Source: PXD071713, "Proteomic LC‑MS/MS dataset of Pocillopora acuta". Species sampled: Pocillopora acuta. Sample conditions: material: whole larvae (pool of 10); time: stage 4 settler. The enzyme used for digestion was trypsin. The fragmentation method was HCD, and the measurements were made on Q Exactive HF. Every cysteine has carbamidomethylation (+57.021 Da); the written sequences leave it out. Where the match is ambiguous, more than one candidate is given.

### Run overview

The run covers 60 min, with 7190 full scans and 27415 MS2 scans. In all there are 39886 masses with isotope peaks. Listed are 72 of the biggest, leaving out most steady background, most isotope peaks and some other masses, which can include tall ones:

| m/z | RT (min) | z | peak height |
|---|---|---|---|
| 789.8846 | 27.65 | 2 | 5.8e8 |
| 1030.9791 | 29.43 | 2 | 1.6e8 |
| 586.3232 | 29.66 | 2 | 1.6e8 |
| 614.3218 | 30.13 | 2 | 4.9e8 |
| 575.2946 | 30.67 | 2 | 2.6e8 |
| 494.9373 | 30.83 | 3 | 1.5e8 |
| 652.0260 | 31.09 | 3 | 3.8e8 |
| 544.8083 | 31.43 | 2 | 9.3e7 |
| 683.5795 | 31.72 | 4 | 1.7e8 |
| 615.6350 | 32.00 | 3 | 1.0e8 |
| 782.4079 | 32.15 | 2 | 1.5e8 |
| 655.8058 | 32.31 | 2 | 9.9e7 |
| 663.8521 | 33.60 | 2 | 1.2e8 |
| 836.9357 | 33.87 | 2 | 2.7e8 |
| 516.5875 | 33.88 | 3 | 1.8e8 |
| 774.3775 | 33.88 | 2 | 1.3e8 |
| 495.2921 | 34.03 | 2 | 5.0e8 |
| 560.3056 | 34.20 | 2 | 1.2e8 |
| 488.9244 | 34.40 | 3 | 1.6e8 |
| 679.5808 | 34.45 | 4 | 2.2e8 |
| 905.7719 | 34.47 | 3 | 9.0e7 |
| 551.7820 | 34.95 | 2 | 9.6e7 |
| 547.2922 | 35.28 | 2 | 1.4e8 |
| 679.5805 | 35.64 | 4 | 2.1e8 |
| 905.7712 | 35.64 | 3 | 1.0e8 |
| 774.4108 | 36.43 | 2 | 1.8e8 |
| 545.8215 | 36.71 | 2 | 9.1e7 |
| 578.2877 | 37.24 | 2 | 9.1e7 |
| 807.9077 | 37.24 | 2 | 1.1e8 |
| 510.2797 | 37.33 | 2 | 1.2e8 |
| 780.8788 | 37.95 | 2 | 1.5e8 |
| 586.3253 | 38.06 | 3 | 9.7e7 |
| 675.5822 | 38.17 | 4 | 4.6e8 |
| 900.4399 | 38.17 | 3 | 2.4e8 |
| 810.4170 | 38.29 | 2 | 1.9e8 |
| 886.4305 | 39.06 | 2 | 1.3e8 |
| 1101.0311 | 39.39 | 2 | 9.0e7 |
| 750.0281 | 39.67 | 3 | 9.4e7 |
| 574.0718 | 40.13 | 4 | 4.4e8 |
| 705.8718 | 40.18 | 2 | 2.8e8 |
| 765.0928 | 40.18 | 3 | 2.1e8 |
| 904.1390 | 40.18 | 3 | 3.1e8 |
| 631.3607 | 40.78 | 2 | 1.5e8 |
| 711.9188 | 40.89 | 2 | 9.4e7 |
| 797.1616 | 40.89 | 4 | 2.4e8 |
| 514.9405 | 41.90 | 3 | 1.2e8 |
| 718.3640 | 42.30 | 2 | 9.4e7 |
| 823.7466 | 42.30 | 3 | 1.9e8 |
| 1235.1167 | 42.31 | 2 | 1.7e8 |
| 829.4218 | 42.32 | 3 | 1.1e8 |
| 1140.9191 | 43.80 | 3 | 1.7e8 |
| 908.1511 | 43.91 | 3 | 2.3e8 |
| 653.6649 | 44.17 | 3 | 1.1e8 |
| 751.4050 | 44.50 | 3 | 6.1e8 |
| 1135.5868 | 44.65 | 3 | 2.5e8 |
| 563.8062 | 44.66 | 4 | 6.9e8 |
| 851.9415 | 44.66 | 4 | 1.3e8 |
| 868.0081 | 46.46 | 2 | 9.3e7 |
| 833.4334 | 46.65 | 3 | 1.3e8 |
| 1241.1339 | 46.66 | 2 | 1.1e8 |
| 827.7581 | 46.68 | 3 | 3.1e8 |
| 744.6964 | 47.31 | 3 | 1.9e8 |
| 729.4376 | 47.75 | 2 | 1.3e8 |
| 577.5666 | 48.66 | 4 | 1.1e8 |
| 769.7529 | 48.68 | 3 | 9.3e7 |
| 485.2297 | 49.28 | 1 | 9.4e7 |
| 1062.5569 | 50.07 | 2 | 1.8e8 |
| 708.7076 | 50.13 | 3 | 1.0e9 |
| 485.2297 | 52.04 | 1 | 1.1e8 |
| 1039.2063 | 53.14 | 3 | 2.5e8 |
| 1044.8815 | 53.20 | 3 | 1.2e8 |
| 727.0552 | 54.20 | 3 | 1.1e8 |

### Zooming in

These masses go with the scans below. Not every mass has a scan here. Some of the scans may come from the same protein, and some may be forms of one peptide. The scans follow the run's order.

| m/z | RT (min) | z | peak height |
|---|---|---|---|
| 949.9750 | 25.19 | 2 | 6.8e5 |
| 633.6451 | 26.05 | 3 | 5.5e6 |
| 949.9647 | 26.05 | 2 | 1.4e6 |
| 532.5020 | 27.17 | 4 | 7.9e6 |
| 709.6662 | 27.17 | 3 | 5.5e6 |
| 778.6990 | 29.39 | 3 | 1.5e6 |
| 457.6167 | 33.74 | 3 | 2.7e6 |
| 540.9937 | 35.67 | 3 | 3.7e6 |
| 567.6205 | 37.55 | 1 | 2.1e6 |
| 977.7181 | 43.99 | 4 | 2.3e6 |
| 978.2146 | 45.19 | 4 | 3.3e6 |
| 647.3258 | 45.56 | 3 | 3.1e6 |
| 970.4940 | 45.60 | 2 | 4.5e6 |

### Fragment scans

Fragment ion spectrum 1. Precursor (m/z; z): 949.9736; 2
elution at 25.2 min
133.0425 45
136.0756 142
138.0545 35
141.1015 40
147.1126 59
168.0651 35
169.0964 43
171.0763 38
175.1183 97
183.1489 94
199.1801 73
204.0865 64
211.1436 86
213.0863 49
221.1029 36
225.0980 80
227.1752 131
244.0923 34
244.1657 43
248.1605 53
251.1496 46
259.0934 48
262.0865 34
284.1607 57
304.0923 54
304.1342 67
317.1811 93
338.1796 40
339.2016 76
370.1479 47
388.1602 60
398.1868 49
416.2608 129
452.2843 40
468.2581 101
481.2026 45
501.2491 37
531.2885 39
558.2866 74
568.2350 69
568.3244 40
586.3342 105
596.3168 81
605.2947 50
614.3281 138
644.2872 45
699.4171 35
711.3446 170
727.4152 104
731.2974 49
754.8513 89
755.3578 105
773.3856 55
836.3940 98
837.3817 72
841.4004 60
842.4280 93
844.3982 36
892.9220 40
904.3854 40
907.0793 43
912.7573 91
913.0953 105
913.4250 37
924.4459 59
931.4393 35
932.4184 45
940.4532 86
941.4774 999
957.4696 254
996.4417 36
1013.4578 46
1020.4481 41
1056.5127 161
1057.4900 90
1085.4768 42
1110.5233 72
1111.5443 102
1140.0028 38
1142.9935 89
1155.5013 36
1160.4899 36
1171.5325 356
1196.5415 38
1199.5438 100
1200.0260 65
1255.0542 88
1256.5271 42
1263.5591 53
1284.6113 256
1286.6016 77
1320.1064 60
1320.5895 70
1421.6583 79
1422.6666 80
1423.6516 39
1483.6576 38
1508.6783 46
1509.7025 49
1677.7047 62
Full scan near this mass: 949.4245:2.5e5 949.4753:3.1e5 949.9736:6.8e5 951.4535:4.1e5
Proposed peptide: ILYSHLDDPANQDIER
P(correct): 0.90
Labelled peaks:
136.0756,imm(Y)
175.1183,y1
199.1801,a2
227.1752,b2
586.3342,a5
596.3168,b5-H2O
614.3281,b5
699.4171,a6
727.4152,b6
755.3578,y13²⁺
842.4280,b7
924.4459,y8-H2O
957.4696,b8
1057.4900,y9
1155.5013,y10-NH3
1422.6666,y12
1509.7025,y13

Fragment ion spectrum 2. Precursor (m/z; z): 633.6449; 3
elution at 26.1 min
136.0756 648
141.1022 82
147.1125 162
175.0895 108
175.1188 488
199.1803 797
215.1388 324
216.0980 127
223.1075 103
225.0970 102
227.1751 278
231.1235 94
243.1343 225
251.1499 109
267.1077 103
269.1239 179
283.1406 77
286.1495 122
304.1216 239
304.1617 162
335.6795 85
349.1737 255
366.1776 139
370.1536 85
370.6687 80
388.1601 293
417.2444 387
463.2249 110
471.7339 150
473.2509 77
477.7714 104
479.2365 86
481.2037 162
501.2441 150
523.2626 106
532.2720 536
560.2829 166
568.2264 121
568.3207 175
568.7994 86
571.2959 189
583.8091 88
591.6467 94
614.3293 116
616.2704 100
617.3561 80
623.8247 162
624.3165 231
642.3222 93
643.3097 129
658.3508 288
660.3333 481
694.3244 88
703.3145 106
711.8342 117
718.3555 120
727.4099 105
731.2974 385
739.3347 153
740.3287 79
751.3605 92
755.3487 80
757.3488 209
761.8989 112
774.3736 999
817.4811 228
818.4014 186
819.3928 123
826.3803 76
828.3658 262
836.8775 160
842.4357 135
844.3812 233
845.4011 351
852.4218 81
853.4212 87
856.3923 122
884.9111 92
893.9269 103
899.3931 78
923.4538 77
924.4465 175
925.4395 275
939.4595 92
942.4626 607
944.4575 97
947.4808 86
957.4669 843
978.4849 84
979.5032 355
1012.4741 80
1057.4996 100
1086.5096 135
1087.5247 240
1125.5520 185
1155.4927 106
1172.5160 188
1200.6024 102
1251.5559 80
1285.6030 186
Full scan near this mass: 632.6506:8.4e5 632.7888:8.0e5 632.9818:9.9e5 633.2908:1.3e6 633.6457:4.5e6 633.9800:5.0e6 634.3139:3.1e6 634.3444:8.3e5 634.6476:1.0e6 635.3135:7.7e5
Same neutral mass as scan 1, at another charge. Shared peaks include that scan's b2, b5, b6, b7, b8, y1, y9 and y13²⁺.
Proposed peptide: ILYSHLDDPANQDIER
P(correct): 0.99
Labelled peaks:
136.0756,imm(Y)
175.1188,y1
199.1803,a2
215.1388,internal IE-CO
225.0970,internal SH
227.1751,b2
243.1343,internal IE
251.1499,internal HL
283.1406,internal PAN
286.1495,y2-H2O
304.1617,y2
370.1536,internal YSH-H2O
388.1601,internal YSH
417.2444,y3
463.2249,y8-NH3²⁺
471.7339,y8²⁺
479.2365,b8²⁺
481.2037,internal HLDD
501.2441,internal LYSH
532.2720,y4
614.3293,b5
642.3222,y5-H2O
643.3097,y11²⁺
660.3333,y5
703.3145,y12-NH3²⁺
711.8342,y12²⁺
727.4099,b6
755.3487,y13²⁺
757.3488,y6-NH3
774.3736,y6
828.3658,y14-NH3²⁺
836.8775,y14²⁺
842.4357,b7
845.4011,y7
884.9111,y15-NH3²⁺
924.4465,y8-H2O
925.4395,y8-NH3
939.4595,b8-H2O
942.4626,y8
957.4669,b8
1057.4996,y9
1125.5520,b10
1155.4927,y10-NH3
1172.5160,y10
1285.6030,y11
Looks chimeric with: HEVPPHIYAITDNAYR [z=3] - b2 267.1077, b3 366.1776, y4 523.2626, b5 560.2829, y6 739.3347, y7 852.4218, y8 923.4538

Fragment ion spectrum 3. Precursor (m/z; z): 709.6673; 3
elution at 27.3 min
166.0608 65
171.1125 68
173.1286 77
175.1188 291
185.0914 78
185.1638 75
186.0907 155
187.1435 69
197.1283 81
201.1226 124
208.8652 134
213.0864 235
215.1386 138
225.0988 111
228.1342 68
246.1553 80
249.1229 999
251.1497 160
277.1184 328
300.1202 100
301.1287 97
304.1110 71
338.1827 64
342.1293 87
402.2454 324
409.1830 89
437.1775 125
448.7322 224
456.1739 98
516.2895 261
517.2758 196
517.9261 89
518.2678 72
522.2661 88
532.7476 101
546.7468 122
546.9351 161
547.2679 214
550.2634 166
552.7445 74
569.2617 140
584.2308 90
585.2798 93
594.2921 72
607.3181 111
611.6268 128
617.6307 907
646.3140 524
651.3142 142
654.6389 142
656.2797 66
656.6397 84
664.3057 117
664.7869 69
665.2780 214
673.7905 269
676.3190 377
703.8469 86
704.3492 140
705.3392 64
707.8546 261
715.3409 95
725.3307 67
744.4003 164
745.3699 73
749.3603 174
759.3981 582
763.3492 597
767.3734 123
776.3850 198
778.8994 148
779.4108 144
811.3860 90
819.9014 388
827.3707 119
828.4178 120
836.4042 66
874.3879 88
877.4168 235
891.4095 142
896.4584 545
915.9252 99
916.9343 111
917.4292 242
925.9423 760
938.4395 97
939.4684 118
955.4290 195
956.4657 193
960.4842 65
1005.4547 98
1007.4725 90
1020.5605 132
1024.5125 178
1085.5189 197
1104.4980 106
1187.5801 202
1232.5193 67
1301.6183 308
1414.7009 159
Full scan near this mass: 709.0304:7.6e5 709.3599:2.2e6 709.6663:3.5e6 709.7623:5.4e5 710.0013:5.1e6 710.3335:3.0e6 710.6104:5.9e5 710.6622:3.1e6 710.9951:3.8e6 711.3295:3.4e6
Proposed peptide: FEPDSHLNYQHLEDNIR
P(correct): 0.99
Labelled peaks:
175.1188,y1
185.0914,internal PD-CO
213.0864,internal PD
225.0988,internal SH
228.1342,internal LN
249.1229,a2
251.1497,internal HL
277.1184,b2
300.1202,internal PDS
338.1827,internal SHL
342.1293,internal EPD
402.2454,y3
437.1775,internal PDSH
448.7322,y7²⁺
517.2758,y4
550.2634,internal PDSHL
585.2798,y14³⁺
594.2921,y9²⁺
617.6307,y15³⁺
646.3140,y5
651.3142,y10²⁺
664.3057,internal PDSHLN
707.8546,y11²⁺
759.3981,y6
767.3734,y12-H2O²⁺
776.3850,y12²⁺
811.3860,y13-NH3²⁺
819.9014,y13²⁺
877.4168,y14²⁺
896.4584,y7
916.9343,y15-H2O²⁺
917.4292,y15-NH3²⁺
925.9423,y15²⁺
1024.5125,y8
1187.5801,y9
1301.6183,y10
1414.7009,y11

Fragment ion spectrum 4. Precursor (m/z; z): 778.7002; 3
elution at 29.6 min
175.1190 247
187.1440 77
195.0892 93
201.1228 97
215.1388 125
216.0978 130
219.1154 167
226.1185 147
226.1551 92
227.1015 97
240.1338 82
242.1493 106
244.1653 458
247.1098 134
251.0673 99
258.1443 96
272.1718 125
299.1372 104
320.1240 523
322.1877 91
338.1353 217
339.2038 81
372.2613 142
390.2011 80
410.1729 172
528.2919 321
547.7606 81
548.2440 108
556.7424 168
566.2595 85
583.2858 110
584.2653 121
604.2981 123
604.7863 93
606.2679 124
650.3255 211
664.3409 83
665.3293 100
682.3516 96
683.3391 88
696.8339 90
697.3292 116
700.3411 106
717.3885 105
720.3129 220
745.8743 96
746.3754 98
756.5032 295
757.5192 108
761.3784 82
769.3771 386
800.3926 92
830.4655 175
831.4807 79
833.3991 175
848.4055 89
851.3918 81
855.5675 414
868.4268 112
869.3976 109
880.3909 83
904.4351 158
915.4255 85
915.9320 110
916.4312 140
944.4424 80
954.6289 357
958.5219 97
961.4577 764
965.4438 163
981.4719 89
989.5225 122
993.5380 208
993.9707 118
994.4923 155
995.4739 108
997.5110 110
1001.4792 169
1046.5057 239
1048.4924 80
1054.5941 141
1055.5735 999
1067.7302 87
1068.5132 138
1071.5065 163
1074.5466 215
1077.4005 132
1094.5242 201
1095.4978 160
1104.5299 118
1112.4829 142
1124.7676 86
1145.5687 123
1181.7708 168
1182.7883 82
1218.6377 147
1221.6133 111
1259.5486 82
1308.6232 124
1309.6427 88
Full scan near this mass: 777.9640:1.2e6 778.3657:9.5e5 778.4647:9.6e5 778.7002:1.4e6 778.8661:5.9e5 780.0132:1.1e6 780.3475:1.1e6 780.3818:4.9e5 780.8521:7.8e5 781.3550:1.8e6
Proposed peptide: GHLDNISNNM[Oxidation]FIGAINSENEK as its M+1 isotope
P(correct): 0.99
Labelled peaks:
195.0892,b2
258.1443,y2-H2O
390.2011,y3
556.7424,b10²⁺
606.2679,y5
650.3255,b6
720.3129,y6
833.3991,y7
851.3918,b8
904.4351,y8
944.4424,y9-NH3
961.4577,y9
965.4438,b9
1074.5466,y10
1112.4829,b10
1221.6133,y11
1259.5486,b11

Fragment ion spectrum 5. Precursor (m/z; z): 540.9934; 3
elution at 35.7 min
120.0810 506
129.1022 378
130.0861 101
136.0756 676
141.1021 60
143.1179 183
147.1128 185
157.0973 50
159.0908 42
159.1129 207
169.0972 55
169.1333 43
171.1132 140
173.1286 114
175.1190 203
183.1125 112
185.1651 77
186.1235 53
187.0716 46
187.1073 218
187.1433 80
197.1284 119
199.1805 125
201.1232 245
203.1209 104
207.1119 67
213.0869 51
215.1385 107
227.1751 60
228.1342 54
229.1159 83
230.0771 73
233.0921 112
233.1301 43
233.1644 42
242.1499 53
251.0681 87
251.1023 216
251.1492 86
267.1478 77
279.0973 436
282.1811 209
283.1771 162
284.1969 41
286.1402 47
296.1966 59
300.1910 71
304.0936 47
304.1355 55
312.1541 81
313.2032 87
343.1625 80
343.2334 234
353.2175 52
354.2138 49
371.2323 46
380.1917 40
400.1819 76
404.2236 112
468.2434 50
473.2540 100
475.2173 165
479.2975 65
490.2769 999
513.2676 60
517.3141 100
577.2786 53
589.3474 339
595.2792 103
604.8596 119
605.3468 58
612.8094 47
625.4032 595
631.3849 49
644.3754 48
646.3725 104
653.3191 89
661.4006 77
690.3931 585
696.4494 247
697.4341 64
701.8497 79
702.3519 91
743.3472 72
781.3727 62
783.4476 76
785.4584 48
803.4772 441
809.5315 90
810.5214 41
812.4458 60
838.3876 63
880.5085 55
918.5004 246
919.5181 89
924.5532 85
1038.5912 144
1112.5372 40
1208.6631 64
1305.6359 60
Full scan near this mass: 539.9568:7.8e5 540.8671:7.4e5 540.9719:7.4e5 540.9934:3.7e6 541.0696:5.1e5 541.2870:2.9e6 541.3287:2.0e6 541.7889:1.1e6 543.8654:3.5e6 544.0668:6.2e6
Proposed peptide: VSLLGLNDLAPGKPVK
P(correct): 0.99
Labelled peaks:
129.1022,y1-H2O
130.0861,y1-NH3
147.1128,y1
159.1129,a2
169.0972,b2-H2O
187.1073,b2
282.1811,b3-H2O
283.1771,internal PGK
284.1969,internal LLG
300.1910,b3
313.2032,y6²⁺
343.1625,internal LND
343.2334,y3
354.2138,internal APGK
400.1819,internal GLND
479.2975,internal PGKPV
604.8596,y12²⁺
625.4032,y6
661.4006,y13²⁺
696.4494,y7
697.4341,b7
809.5315,y8
812.4458,b8
924.5532,y9
1038.5912,y10

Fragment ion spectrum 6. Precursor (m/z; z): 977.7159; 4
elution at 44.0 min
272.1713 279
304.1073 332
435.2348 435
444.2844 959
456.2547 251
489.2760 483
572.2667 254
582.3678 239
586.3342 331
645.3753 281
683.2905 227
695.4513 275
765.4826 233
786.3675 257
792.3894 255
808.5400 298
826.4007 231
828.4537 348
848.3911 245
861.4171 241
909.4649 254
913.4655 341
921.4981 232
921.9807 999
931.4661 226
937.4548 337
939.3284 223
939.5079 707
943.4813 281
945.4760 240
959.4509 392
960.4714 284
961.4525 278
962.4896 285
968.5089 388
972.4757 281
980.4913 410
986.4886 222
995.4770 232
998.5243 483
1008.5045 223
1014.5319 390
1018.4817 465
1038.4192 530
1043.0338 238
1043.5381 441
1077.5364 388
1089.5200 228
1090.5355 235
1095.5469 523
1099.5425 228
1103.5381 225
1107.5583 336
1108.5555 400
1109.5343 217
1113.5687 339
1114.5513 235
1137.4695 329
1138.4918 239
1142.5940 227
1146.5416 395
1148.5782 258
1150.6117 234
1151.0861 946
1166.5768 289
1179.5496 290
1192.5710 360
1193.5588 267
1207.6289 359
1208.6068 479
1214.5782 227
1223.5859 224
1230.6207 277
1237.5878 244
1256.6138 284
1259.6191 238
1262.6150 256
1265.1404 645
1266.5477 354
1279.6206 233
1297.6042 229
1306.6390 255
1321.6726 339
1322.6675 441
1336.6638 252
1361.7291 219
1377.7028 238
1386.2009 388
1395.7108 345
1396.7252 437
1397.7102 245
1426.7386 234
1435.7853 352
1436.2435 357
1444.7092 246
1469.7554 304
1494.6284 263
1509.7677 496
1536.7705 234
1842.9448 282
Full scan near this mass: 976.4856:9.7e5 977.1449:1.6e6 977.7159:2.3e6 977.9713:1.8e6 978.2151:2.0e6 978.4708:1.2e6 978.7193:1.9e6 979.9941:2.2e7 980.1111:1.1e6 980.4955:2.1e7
Proposed peptide: SDSGADYDQVVEIDLSELEPHVNGPYTPDLAHPISK
P(correct): 0.90
Labelled peaks:
435.2348,internal HPIS
444.2844,y4
489.2760,y9²⁺
913.4655,y17-NH3²⁺
921.9807,y17²⁺
939.3284,b9
986.4886,y18²⁺
1038.4192,b10
1043.0338,y19²⁺
1043.5381,y19²⁺ M+1
1107.5583,y20²⁺
1137.4695,b11
1151.0861,y21²⁺
1207.6289,y22²⁺
1256.6138,y23-NH3²⁺
1265.1404,y23²⁺
1321.6726,y24²⁺
1377.7028,y13-H2O
1386.2009,y25²⁺
1395.7108,y13
1396.7252,y13 M+1
1426.7386,y26-H2O²⁺
1494.6284,b14
1509.7677,y14
1842.9448,y17

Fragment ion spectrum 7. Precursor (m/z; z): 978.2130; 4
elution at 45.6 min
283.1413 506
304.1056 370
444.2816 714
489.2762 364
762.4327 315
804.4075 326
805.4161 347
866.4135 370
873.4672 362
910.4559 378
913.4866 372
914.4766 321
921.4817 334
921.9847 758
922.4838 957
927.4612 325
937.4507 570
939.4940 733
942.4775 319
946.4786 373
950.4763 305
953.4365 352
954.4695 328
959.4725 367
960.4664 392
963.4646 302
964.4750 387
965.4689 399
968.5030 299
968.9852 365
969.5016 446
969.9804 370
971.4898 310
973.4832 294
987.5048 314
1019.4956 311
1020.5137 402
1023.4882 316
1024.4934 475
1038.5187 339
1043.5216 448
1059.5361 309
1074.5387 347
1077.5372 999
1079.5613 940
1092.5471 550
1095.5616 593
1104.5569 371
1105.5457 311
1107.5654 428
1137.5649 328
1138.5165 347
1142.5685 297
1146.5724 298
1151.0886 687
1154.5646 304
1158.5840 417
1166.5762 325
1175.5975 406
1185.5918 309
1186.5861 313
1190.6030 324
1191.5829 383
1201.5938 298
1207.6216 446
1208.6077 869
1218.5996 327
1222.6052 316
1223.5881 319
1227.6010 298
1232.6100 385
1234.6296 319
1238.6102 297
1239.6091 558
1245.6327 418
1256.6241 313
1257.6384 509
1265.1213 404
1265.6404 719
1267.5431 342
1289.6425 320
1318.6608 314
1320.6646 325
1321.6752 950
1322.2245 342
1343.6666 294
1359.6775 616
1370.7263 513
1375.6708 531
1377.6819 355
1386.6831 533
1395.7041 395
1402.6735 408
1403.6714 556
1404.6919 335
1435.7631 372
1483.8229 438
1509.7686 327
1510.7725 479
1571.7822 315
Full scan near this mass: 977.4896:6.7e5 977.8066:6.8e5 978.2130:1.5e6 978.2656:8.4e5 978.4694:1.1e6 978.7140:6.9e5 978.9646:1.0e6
Proposed peptide: SDSGADYDQVVEIDLSELEPHVNGPYTPDLAHPISK as its M+2 isotope
P(correct): 0.50
Lower-ranked matches: SDSGADYDQ[Deamidated]VVEIDLSELEPHVNGPYTPDLAHPISK as its M+1 isotope (prob. 0.30); SDSGADYDQVVEIDLSELEPHVN[Deamidated]GPYTPDLAHPISK as its M+1 isotope (prob. 0.05)
Labelled peaks (first sequence):
444.2816,y4
489.2762,y9²⁺
805.4161,y22³⁺
873.4672,y16²⁺
921.9847,y17²⁺
922.4838,y17²⁺ M+1
1107.5654,y20²⁺
1142.5685,y21-NH3²⁺
1151.0886,y21²⁺
1207.6216,y22²⁺
1256.6241,y23-NH3²⁺
1265.1213,y23²⁺
1321.6752,y24²⁺
1377.6819,y25-NH3²⁺
1395.7041,y13
1509.7686,y14
1510.7725,y14 M+1

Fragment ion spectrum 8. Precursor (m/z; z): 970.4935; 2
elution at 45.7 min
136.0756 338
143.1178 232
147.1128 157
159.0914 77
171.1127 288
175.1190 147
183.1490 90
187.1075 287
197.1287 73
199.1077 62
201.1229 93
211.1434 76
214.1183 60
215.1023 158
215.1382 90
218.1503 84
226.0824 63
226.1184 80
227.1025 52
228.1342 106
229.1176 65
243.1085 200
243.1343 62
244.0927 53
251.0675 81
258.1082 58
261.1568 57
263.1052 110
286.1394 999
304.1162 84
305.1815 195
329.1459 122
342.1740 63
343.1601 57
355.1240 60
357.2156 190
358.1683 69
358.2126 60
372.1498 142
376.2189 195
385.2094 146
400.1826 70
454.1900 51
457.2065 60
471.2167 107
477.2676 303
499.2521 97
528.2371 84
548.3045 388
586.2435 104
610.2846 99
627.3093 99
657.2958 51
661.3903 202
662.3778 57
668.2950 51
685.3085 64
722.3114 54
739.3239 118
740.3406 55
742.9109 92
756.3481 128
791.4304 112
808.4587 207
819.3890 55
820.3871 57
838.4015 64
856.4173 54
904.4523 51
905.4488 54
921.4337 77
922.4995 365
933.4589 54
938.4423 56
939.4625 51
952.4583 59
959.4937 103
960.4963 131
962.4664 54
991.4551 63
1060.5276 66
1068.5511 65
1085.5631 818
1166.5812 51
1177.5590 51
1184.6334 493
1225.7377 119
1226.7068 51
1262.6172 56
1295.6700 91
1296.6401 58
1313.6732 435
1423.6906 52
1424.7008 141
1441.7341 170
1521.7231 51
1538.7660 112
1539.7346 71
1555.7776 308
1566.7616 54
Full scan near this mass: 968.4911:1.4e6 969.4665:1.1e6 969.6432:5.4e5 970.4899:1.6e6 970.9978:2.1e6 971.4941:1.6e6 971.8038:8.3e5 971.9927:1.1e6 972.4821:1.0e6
Proposed peptide: AVDVNQEVYNFLATASAK
P(correct): 0.99
Labelled peaks:
136.0756,imm(Y)
143.1178,a2
147.1128,y1
171.1127,b2
187.1075,internal VD-CO
201.1229,y2-NH3
214.1183,internal VN
215.1023,internal VD
218.1503,y2
229.1176,internal EV
243.1085,internal NQ
258.1082,internal QE
286.1394,b3
305.1815,y3
329.1459,internal DVN
357.2156,a4
358.2126,y4-H2O
372.1498,internal NQE
376.2189,y4
385.2094,b4
457.2065,internal DVNQ
471.2167,internal VNQE
477.2676,y5
499.2521,b5
548.3045,y6
610.2846,b6-NH3
627.3093,b6
661.3903,y7
739.3239,b7-NH3
756.3481,b7
791.4304,y8-NH3
808.4587,y8
838.4015,b8-NH3
922.4995,y9
1085.5631,y10
1184.6334,y11
1295.6700,y12-H2O
1296.6401,y12-NH3
1313.6732,y12
1424.7008,y13-NH3
1441.7341,y13
1555.7776,y14

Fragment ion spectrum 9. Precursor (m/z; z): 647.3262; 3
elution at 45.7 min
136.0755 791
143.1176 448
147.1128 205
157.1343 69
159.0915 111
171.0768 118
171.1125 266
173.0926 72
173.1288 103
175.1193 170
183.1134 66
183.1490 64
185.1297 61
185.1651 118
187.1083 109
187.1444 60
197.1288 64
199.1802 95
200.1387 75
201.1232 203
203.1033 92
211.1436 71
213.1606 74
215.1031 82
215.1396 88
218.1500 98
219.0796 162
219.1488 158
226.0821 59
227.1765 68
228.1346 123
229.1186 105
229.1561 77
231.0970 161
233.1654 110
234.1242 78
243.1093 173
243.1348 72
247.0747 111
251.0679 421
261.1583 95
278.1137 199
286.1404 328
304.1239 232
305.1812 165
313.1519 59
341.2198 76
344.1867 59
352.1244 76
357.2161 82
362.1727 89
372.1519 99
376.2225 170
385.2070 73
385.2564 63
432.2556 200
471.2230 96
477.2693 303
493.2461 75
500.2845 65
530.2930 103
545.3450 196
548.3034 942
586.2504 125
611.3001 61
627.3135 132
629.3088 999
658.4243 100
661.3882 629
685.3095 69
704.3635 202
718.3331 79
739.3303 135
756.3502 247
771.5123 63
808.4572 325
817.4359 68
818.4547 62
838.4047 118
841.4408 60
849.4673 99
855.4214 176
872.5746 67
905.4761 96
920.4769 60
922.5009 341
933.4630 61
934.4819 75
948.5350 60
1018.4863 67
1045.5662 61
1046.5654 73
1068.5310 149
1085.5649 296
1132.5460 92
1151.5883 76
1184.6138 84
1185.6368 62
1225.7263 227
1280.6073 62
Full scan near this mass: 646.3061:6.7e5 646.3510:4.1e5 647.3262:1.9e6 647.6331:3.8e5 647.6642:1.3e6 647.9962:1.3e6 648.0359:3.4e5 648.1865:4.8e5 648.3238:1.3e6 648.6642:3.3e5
The same neutral mass as scan 8, in a different charge state and at about the same time. Shared peaks include that scan's y3, y4, y5, y6, y7, y8, y9 and y10.
Proposed peptide: AVDVNQEVYNFLATASAK
P(correct): 0.90
Labelled peaks:
136.0755,imm(Y)
143.1176,a2
147.1128,y1
157.1343,internal LA-CO
171.1125,b2
173.0926,internal AT
185.1297,internal LA
187.1083,internal VD-CO
200.1387,y2-H2O
201.1232,y2-NH3
215.1031,internal VD
218.1500,y2
229.1186,internal EV
233.1654,internal FL-CO
243.1093,internal NQ
261.1583,internal FL
278.1137,internal YN
286.1404,b3
305.1812,y3
357.2161,a4
372.1519,internal NQE
376.2225,y4
385.2070,b4
471.2230,internal VNQE
477.2693,y5
530.2930,y6-H2O
548.3034,y6
627.3135,b6
661.3882,y7
739.3303,b7-NH3
756.3502,b7
808.4572,y8
855.4214,b8
905.4761,y9-NH3
922.5009,y9
1018.4863,b9
1068.5310,y10-NH3
1085.5649,y10

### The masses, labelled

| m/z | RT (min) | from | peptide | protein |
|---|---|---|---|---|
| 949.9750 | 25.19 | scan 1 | ILYSHLDDPANQDIER | Aconitate hydratase, mitochondrial (A0AAU9W8J2) |
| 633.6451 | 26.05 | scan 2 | ILYSHLDDPANQDIER | Aconitate hydratase, mitochondrial (A0AAU9W8J2) |
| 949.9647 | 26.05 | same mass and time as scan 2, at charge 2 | ILYSHLDDPANQDIER | Aconitate hydratase, mitochondrial (A0AAU9W8J2) |
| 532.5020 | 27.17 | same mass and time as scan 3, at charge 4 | FEPDSHLNYQHLEDNIR | Aconitate hydratase, mitochondrial (A0AAU9W8J2) |
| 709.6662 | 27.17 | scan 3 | FEPDSHLNYQHLEDNIR | Aconitate hydratase, mitochondrial (A0AAU9W8J2) |
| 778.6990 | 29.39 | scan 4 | GHLDNISNNM[Oxidation]FIGAINSENEK as its M+1 isotope | Aconitate hydratase, mitochondrial (A0AAU9W8J2) |
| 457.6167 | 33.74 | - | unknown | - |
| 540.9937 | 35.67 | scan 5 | VSLLGLNDLAPGKPVK | Aconitate hydratase, mitochondrial (A0AAU9W8J2) |
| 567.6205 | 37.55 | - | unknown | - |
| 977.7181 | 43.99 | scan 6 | SDSGADYDQVVEIDLSELEPHVNGPYTPDLAHPISK | Aconitate hydratase, mitochondrial (A0AAU9W8J2) |
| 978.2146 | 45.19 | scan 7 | SDSGADYDQVVEIDLSELEPHVNGPYTPDLAHPISK as its M+2 isotope (uncertain) | Aconitate hydratase, mitochondrial (A0AAU9W8J2) |
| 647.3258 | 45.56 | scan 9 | AVDVNQEVYNFLATASAK | Aconitate hydratase, mitochondrial (A0AAU9W8J2) |
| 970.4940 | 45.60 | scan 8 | AVDVNQEVYNFLATASAK | Aconitate hydratase, mitochondrial (A0AAU9W8J2) |

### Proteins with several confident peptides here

- Scans 1, 2, 3, 4, 5, 6, 7, 8 and 9: 6 peptides of Aconitate hydratase, mitochondrial (PMEA_00002041, A0AAU9W8J2, Pocillopora meandrina). These scans cover residues 38-54, 70-85, 144-161, 329-364, 609-629 and 725-740 of its 781 residues.